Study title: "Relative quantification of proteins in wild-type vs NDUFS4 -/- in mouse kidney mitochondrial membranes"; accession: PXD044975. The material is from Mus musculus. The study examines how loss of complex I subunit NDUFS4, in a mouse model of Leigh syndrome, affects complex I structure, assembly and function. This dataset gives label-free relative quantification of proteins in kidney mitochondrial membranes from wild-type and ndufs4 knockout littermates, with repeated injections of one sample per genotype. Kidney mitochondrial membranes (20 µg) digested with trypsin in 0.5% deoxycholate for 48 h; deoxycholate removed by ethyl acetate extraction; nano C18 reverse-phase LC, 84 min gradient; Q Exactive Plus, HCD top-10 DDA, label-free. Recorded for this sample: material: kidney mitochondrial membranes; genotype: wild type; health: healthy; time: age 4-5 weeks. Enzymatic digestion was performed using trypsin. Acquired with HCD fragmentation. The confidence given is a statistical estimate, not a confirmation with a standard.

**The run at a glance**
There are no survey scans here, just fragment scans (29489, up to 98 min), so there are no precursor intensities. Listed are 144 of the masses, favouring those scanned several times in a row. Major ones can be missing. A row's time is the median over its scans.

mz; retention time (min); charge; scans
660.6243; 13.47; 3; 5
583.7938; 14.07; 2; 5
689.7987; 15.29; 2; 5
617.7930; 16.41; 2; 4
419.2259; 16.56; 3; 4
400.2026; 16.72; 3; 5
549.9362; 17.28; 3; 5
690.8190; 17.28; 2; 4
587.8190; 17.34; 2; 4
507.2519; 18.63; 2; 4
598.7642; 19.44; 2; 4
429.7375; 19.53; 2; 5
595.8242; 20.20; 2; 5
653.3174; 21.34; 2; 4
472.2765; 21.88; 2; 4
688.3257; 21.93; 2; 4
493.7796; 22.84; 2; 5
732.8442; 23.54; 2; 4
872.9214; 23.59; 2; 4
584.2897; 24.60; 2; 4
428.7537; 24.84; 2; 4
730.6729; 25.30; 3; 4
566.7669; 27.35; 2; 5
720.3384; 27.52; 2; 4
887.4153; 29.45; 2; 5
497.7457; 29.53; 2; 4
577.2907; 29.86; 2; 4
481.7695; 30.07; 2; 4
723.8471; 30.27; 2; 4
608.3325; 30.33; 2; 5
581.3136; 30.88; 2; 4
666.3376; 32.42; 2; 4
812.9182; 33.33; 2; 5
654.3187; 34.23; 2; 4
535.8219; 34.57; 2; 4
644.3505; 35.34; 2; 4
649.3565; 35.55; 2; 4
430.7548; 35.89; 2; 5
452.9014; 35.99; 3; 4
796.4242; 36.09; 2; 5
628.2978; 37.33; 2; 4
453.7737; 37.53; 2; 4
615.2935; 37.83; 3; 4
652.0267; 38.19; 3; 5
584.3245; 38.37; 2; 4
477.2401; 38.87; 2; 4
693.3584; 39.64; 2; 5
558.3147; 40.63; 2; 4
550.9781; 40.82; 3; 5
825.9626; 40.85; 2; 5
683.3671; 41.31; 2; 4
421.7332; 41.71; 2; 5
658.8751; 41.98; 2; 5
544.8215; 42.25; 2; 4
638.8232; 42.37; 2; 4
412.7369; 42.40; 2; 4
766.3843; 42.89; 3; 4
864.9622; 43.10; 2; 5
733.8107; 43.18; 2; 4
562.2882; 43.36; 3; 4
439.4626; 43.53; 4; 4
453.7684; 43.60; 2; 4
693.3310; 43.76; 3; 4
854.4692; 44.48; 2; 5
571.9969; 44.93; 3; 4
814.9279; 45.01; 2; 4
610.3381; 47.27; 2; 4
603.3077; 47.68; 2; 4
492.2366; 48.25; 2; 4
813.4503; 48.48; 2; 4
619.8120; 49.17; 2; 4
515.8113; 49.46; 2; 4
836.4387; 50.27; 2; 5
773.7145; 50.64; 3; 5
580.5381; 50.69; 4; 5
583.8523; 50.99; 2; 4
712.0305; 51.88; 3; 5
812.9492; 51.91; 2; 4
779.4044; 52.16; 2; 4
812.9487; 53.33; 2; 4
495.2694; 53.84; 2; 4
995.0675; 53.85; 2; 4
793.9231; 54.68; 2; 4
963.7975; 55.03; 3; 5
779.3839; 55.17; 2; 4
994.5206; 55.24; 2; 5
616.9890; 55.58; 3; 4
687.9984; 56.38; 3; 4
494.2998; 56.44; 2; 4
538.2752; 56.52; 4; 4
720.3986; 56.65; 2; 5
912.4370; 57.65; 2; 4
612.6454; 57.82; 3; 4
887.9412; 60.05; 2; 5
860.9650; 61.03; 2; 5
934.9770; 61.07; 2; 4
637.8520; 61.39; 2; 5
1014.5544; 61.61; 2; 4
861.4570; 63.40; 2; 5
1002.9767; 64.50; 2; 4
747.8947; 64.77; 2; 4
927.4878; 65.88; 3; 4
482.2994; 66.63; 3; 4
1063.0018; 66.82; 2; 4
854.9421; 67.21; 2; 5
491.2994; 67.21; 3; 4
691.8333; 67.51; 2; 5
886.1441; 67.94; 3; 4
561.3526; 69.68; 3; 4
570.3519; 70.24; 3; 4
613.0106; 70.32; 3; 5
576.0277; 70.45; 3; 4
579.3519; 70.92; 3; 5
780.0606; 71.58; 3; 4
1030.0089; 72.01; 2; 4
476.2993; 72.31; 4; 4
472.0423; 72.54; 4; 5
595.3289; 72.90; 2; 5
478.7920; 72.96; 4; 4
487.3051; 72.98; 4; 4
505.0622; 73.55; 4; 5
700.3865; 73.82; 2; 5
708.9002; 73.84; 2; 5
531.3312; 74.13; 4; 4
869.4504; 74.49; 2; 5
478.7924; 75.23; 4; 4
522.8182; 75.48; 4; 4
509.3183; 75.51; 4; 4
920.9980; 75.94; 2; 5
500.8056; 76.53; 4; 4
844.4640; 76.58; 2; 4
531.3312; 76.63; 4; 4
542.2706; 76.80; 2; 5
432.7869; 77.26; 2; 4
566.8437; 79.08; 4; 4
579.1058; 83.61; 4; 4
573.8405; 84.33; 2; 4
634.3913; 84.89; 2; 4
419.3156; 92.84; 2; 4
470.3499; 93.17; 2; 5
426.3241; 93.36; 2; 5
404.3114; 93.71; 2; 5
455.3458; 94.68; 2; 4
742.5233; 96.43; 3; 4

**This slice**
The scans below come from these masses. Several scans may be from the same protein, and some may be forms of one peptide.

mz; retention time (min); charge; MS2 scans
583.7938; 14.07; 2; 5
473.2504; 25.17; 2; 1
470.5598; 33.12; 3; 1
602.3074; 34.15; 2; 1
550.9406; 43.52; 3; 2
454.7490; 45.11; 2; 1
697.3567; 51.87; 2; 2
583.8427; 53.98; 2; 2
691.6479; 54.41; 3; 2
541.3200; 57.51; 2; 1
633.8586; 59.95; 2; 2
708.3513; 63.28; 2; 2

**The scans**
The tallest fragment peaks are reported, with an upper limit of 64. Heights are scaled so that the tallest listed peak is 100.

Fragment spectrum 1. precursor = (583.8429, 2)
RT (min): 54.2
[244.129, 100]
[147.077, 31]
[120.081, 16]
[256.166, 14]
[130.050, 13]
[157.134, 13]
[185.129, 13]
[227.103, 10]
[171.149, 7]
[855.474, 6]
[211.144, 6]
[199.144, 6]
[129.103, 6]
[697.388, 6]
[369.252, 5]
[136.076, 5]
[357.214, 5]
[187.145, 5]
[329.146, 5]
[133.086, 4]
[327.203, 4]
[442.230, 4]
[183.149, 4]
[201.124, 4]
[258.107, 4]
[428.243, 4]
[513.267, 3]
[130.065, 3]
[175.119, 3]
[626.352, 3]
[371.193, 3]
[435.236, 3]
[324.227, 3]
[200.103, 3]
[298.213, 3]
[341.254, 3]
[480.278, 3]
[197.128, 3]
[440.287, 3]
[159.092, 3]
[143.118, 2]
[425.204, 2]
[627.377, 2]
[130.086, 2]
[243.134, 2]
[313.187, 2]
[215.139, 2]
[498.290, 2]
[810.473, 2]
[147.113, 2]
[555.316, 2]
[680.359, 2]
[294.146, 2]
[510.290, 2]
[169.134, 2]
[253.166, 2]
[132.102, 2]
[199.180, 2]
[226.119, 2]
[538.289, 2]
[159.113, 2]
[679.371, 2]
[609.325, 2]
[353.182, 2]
Plausible peptides: {"ALALAQEILPQ": "99%"}
Protein: Enoyl-CoA hydratase domain-containing protein 2, mitochondrial (Echdc2, Q3TLP5)
Fragment ions: 244.13 is y2, 147.08 is y1, 256.17 is b3, 130.05 is y1-NH3, 157.13 is a2, 185.13 is b2, 227.10 is y2-NH3, 211.14 is LP internal, 697.39 is b7, 369.25 is b4, 357.21 is y3, 329.15 is AQE internal, 442.23 is LAQE internal, 183.15 is LP-CO internal, 258.11 is QE internal, 371.19 is QEI internal, 324.23 is ILP internal, 200.10 is AQ internal, 298.21 is LAL internal, 341.25 is a4, 440.29 is b5, 243.13 is EI internal, 313.19 is LAQ internal, 215.14 is EI-CO internal, 810.47 is b8, 680.36 is b7-NH3, 226.12 is y2-H2O, 679.37 is b7-H2O, 353.18 is QEI-H2O internal

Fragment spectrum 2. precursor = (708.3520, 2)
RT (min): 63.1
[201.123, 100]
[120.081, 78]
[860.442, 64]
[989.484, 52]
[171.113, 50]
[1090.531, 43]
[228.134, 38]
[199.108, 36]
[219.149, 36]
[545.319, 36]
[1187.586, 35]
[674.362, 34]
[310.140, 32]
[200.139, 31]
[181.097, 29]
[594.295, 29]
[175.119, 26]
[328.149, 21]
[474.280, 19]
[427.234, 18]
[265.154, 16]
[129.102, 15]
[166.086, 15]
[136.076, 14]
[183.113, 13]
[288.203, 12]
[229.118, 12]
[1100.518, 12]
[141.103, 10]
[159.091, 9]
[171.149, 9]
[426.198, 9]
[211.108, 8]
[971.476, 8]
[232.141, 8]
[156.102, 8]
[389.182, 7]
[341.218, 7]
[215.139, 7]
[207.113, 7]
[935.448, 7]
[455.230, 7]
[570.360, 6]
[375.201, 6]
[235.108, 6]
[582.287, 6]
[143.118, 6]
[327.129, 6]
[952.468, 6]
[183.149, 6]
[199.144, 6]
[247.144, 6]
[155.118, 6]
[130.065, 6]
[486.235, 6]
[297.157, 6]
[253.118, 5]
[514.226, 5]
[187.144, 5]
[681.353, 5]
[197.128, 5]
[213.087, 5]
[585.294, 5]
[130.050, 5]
Plausible peptides: {"DIPTEWEAWIR": "99%"}
Protein: NADH dehydrogenase [ubiquinone] 1 alpha subcomplex assembly factor 2 (Ndufaf2, Q59J78)
Fragment ions: 201.12 is a2, 860.44 is y6, 989.48 is y7, 171.11 is PT-CO internal, 1090.53 is y8, 199.11 is PT internal, 545.32 is y4, 1187.59 is y9, 674.36 is y5, 310.14 is PTE-H2O internal, 181.10 is PT-H2O internal, 594.30 is y9++, 175.12 is y1, 328.15 is PTE internal, 474.28 is y3, 288.20 is y2, 229.12 is b2, 159.09 is imm W, 211.11 is b2-H2O, 971.48 is y7-H2O, 486.24 is y7-H2O++, 514.23 is PTEW internal, 585.29 is y9-H2O++

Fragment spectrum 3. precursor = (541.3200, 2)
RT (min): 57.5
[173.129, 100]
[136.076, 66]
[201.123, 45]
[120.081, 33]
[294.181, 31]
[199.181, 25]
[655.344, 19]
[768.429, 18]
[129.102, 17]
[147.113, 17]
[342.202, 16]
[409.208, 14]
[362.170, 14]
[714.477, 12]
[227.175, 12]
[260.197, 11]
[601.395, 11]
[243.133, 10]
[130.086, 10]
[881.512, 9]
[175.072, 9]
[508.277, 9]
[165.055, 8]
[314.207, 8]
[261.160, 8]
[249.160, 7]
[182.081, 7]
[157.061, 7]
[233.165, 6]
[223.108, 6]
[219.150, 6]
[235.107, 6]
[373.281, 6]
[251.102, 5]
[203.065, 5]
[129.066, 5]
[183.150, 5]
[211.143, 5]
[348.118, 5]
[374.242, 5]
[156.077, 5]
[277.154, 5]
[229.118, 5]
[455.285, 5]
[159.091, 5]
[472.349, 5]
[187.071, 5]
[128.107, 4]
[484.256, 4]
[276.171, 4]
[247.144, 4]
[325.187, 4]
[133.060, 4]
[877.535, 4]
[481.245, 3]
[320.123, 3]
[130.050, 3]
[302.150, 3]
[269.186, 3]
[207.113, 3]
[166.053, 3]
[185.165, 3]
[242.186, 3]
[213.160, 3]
Plausible peptides: {"SLIIFVDFK": "99%"}
Protein: Meprin A subunit alpha (Mep1a, P28825)
Fragment ions: 173.13 is a2, 201.12 is b2, 120.08 is imm F, 294.18 is y2, 199.18 is LI-CO internal, 655.34 is y5, 768.43 is y6, 129.10 is y1-H2O, 147.11 is y1, 409.21 is y3, 362.17 is FVD internal, 227.18 is LI internal, 130.09 is y1-NH3, 881.51 is y7, 508.28 is y4, 314.21 is b3, 261.16 is IF internal, 233.17 is IF-CO internal, 219.15 is FV-CO internal, 374.24 is IIF internal, 277.15 is y2-NH3, 276.17 is y2-H2O, 247.14 is FV internal

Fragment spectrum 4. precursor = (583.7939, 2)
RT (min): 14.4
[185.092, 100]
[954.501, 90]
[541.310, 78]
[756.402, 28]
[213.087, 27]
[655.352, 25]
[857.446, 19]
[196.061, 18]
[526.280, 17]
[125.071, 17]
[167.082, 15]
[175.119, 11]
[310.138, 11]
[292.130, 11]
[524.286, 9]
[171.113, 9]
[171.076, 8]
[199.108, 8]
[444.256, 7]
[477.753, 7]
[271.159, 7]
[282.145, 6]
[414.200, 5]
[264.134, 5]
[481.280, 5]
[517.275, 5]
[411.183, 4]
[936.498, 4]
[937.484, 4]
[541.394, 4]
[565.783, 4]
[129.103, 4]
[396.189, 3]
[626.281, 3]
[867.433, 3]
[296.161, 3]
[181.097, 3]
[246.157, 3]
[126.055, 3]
Plausible peptides: {"DPPTTNPPTAR": "99%"}
Protein: NADH dehydrogenase [ubiquinone] 1 alpha subcomplex subunit 12 (Ndufa12, Q7TMF3)
Fragment ions: 185.09 is a2, 954.50 is y9, 541.31 is y5, 756.40 is y7, 213.09 is b2, 655.35 is y6, 857.45 is y8, 526.28 is y10++, 175.12 is y1, 310.14 is b3, 292.13 is b3-H2O, 524.29 is y5-NH3, 171.11 is PT-CO internal, 199.11 is PT internal, 444.26 is y4, 477.75 is y9++, 271.16 is y5++, 282.15 is a3, 414.20 is PTTN internal, 517.28 is y10-H2O++, 411.18 is b4, 936.50 is y9-H2O, 937.48 is y9-NH3, 626.28 is b6, 296.16 is PPT internal, 181.10 is PT-H2O internal, 246.16 is y2

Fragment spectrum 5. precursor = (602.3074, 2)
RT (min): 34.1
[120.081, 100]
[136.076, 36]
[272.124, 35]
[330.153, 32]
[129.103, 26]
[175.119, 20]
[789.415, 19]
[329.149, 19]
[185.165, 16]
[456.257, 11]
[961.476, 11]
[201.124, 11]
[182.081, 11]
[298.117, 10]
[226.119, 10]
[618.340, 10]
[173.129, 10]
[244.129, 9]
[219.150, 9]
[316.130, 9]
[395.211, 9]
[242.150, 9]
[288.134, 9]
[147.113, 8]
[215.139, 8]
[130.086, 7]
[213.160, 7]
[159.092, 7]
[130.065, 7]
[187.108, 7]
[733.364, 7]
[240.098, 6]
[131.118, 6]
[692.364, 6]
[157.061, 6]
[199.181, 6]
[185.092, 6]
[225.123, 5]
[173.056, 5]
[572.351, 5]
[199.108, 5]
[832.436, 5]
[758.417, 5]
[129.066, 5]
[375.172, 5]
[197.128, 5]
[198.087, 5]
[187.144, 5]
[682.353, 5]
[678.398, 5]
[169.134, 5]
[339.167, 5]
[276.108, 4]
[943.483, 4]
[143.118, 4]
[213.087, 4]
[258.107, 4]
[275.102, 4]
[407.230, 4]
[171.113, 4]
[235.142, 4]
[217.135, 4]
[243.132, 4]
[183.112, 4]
Plausible peptides: {"EWVPPSTPYK": "80%"}
Protein: NADH dehydrogenase [ubiquinone] 1 alpha subcomplex subunit 12 (Ndufa12, Q7TMF3), if the peptide is right
Fragment ions: 136.08 is imm Y, 129.10 is y1-H2O, 789.42 is y7, 298.12 is b2-H2O, 316.13 is b2, 395.21 is y7++, 288.13 is a2, 147.11 is y1, 130.09 is y1-NH3, 159.09 is imm W, 692.36 is y6, 407.23 is y3

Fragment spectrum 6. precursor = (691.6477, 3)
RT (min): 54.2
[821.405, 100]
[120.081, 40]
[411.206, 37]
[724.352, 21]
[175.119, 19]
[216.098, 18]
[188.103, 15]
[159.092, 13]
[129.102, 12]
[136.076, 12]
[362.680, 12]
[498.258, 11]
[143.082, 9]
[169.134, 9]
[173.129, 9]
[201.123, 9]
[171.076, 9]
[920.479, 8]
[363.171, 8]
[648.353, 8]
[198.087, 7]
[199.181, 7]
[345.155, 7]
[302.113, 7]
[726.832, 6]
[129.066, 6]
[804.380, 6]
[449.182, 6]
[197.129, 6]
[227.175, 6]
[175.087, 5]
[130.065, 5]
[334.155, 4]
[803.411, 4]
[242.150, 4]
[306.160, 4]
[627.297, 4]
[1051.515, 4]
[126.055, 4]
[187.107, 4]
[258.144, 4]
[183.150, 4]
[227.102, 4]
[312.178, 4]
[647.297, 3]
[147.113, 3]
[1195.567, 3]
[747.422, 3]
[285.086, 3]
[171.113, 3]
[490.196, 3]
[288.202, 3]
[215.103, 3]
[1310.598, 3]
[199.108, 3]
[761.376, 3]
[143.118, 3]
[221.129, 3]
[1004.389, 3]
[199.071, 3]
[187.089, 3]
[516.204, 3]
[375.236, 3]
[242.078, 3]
Plausible peptides: {"NTFWDVDGSMVPPEWHR": "99%"}
Protein: NADH dehydrogenase [ubiquinone] 1 alpha subcomplex subunit 12 (Ndufa12, Q7TMF3)
Fragment ions: 821.41 is y6, 120.08 is imm F, 411.21 is y6++, 724.35 is y5, 175.12 is y1, 216.10 is b2, 188.10 is a2, 159.09 is imm W, 362.68 is y5++, 498.26 is y3, 169.13 is VP-CO internal, 920.48 is y7, 198.09 is b2-H2O, 345.16 is b3-H2O, 302.11 is WD internal, 804.38 is y6-NH3, 449.18 is FWD internal, 197.13 is VP internal, 334.16 is FW internal, 306.16 is FW-CO internal, 627.30 is y4, 1051.52 is y8, 187.11 is DV-CO internal, 227.10 is PE internal, 312.18 is y2, 647.30 is PPEWH internal, 1195.57 is y10, 215.10 is DV internal, 1310.60 is y11, 199.11 is PE-CO internal, 199.07 is b2-NH3

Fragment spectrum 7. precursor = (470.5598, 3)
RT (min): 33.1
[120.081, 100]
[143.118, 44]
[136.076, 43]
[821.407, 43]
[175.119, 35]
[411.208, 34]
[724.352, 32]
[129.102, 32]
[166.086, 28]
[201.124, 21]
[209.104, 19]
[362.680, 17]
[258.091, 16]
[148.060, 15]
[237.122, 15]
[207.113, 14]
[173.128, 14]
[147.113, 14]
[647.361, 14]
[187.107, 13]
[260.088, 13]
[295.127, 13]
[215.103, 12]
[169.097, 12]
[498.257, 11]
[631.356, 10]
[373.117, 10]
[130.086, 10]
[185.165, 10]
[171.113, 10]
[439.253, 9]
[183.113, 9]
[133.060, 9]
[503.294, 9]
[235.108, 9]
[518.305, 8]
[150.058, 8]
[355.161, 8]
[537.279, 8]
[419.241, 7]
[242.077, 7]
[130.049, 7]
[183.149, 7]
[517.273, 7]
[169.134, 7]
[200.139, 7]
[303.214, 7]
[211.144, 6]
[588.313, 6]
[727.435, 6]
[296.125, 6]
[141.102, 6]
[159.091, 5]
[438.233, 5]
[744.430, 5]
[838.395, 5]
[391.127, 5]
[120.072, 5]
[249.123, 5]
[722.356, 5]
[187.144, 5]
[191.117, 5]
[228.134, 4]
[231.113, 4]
Against scan 6, the neutral mass is about 663.26 Da lighter. The peaks in common include scan 6's y1, y3, y5, y5++, y6 and y6++.
Plausible peptides: {"VDGSMVPPEWHR": "75%"}
Protein: NADH dehydrogenase [ubiquinone] 1 alpha subcomplex subunit 12 (Ndufa12, Q7TMF3), if the peptide is right
Fragment ions: 821.41 is y6, 175.12 is y1, 411.21 is y6++, 724.35 is y5, 362.68 is y5++, 187.11 is a2, 260.09 is DGS internal, 215.10 is b2, 498.26 is y3, 242.08 is DGS-H2O internal, 159.09 is imm W, 391.13 is DGSM internal

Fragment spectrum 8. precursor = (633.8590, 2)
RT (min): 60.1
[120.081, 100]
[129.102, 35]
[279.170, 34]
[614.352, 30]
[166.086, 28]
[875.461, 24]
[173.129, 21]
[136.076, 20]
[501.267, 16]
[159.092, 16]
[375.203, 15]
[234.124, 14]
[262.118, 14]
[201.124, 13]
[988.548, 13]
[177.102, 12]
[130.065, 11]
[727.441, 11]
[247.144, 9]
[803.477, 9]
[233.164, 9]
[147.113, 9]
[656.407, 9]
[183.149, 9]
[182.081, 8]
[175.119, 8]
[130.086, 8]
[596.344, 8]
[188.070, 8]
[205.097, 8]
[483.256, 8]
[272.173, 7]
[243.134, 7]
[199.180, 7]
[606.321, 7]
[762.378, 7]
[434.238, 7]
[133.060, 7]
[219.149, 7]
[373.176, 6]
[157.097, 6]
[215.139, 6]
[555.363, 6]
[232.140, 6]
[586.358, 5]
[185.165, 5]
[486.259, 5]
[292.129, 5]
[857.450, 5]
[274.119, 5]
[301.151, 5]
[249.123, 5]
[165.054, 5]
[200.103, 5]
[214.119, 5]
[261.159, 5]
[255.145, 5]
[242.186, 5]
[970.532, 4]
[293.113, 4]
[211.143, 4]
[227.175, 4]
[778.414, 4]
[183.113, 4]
Plausible peptides: {"NFLKGDSLIIF": "99%"}
Protein: Meprin A subunit alpha (Mep1a, P28825)
Fragment ions: 120.08 is imm F, 279.17 is y2, 166.09 is y1, 875.46 is b8, 375.20 is b3, 234.12 is a2, 262.12 is b2, 988.55 is b9, 762.38 is b7, 373.18 is b7-NH3++, 486.26 is b9-NH3++, 857.45 is b8-H2O, 301.15 is KGD internal, 261.16 is y2-H2O, 970.53 is b9-H2O

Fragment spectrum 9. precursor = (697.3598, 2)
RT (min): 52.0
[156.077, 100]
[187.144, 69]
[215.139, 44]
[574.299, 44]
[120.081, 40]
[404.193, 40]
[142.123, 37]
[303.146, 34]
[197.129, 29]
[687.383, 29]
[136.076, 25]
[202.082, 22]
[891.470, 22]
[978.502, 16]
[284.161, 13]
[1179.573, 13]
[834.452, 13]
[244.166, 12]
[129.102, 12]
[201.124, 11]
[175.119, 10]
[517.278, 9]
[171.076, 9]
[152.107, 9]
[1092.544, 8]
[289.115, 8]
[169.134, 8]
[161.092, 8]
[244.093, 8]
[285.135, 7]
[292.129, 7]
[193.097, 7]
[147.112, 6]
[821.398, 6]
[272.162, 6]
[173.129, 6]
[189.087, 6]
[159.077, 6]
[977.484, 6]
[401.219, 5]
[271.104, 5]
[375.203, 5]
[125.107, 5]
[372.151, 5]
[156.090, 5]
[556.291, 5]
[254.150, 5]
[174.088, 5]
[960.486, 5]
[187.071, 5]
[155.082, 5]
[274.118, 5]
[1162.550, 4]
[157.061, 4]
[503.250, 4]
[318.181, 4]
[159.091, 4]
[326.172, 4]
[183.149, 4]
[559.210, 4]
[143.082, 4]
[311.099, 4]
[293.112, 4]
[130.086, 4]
Plausible peptides: {"ITSNSGFLGLTFH": "99%"}
Protein: Meprin A subunit alpha (Mep1a, P28825)
Fragment ions: 156.08 is y1, 187.14 is a2, 215.14 is b2, 574.30 is y5, 120.08 is imm F, 404.19 is y3, 303.15 is y2, 197.13 is b2-H2O, 687.38 is y6, 202.08 is SN internal, 891.47 is y8, 978.50 is y9, 284.16 is b3-H2O, 1179.57 is y11, 834.45 is y7, 517.28 is y4, 171.08 is TS-H2O internal, 1092.54 is y10, 289.12 is SNS internal, 161.09 is TS-CO internal, 285.14 is y2-H2O, 292.13 is SGF internal, 272.16 is GLT internal, 189.09 is TS internal, 271.10 is SNS-H2O internal, 375.20 is GFLG internal, 556.29 is y5-H2O, 254.15 is GLT-H2O internal, 174.09 is SN-CO internal, 960.49 is y9-H2O, 274.12 is SGF-H2O internal, 1162.55 is y11-NH3, 503.25 is b5, 318.18 is GFL internal

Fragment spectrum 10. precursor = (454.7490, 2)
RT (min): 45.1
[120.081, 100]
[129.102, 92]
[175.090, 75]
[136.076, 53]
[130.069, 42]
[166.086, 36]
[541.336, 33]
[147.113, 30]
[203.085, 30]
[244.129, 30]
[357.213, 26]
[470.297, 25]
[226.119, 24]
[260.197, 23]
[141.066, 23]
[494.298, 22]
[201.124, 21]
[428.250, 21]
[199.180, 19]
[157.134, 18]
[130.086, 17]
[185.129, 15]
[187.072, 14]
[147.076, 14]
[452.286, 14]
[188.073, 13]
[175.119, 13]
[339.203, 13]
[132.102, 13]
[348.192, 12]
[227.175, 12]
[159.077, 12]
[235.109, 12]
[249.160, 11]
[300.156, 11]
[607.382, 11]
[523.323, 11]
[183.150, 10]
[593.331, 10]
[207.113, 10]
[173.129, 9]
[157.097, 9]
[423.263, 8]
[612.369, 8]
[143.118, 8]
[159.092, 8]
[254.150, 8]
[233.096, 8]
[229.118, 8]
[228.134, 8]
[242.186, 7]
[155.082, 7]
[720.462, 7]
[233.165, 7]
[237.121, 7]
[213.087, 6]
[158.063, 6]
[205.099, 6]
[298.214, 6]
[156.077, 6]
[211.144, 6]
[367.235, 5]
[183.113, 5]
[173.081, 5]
Plausible peptides: {"MALDKIAF": "50%"}
Protein: Angiotensin-converting enzyme (Ace, P09470), if the peptide is right
Fragment ions: 120.08 is imm F, 175.09 is a2, 166.09 is y1, 203.09 is b2, 357.21 is LDK internal, 470.30 is LDKI internal, 428.25 is ALDK internal, 300.16 is ALD internal, 593.33 is y5, 237.12 is y2

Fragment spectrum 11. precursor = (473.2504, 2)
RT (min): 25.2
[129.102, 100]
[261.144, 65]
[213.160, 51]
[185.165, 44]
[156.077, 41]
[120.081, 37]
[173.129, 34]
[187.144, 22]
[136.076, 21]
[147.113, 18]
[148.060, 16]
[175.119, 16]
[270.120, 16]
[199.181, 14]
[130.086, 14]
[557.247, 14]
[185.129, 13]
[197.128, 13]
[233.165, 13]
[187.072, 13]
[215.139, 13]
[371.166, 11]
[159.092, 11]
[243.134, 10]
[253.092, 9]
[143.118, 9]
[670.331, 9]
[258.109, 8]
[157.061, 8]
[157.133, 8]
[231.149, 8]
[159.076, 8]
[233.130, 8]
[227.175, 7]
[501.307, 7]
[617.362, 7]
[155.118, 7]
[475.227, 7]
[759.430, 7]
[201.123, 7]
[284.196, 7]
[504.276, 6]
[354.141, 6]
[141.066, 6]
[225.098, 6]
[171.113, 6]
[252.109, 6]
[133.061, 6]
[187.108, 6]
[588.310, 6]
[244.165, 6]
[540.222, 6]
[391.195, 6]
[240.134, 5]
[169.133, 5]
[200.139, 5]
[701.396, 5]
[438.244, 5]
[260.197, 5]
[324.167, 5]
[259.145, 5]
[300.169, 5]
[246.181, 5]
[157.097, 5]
Plausible peptides: {"KFIWTNH": "99%"}
Protein: NADH dehydrogenase [ubiquinone] 1 alpha subcomplex subunit 12 (Ndufa12, Q7TMF3)
Fragment ions: 156.08 is y1, 120.08 is imm F, 270.12 is y2, 557.25 is y4, 371.17 is y3, 159.09 is imm W, 253.09 is y2-NH3, 670.33 is y5, 354.14 is y3-NH3, 252.11 is y2-H2O, 540.22 is y4-NH3, 259.15 is b2-NH3

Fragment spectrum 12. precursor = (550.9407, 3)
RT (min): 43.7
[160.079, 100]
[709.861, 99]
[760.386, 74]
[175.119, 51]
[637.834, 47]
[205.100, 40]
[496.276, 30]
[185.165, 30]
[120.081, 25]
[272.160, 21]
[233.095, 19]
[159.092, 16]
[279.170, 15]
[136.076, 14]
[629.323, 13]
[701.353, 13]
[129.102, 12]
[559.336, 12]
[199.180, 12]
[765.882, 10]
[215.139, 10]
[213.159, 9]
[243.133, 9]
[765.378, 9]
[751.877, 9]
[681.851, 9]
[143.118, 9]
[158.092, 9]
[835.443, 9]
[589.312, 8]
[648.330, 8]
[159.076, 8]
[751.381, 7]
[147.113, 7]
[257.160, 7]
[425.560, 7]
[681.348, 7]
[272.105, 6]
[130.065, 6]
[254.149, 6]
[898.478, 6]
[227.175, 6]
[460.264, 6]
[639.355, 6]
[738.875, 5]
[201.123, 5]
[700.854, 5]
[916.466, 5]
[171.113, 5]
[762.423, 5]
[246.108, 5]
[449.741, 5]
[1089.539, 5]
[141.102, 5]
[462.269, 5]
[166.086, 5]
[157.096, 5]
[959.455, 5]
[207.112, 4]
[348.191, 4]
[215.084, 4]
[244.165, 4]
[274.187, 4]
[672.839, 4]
Plausible peptides: {"MTGSPADRFEVWVR": "99%"}
Protein: Meprin A subunit alpha (Mep1a, P28825)
Fragment ions: 709.86 is y12++, 760.39 is y13++, 175.12 is y1, 637.83 is y10++, 205.10 is a2, 496.28 is y7++, 120.08 is imm F, 233.10 is b2, 159.09 is imm W, 629.32 is y10-NH3++, 701.35 is y12-NH3++, 559.34 is y4, 751.88 is y13-NH3++, 681.85 is y11++ isotope, 158.09 is y1-NH3, 835.44 is y6, 589.31 is y9++, 159.08 is TG internal, 751.38 is y13-H2O++, 257.16 is y2-NH3, 681.35 is y11++, 272.11 is b3-H2O, 460.26 is y3, 700.85 is y12-H2O++, 246.11 is TGS internal, 1089.54 is y8-NH3, 215.08 is b2-H2O, 274.19 is y2, 672.84 is y11-NH3++

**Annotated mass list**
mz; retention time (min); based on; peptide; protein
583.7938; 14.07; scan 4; DPPTTNPPTAR; Ndufa12
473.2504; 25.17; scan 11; KFIWTNH; Ndufa12
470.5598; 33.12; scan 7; VDGSMVPPEWHR (uncertain); Ndufa12, if the peptide is right
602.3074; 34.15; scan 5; EWVPPSTPYK (uncertain); Ndufa12, if the peptide is right
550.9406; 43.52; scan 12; MTGSPADRFEVWVR; Mep1a
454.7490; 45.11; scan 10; MALDKIAF (uncertain); Ace, if the peptide is right
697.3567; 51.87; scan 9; ITSNSGFLGLTFH; Mep1a
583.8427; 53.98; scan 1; ALALAQEILPQ; Echdc2
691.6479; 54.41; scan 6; NTFWDVDGSMVPPEWHR; Ndufa12
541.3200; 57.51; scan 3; SLIIFVDFK; Mep1a
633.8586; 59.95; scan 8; NFLKGDSLIIF; Mep1a
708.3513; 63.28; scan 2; DIPTEWEAWIR; Ndufaf2

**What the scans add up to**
- Scans 3, 8, 9 and 12: 4 peptides of Meprin A subunit alpha (Mep1a, P28825). These scans cover residues 349-362, 476-488 and 581-595 of its 747 residues.
- Scans 4, 6 and 11: 3 peptides of NADH dehydrogenase [ubiquinone] 1 alpha subcomplex subunit 12 (Ndufa12, Q7TMF3). These scans cover residues 72-88 and 96-113 of its 145 residues. Scans 5 and 7 may belong here too.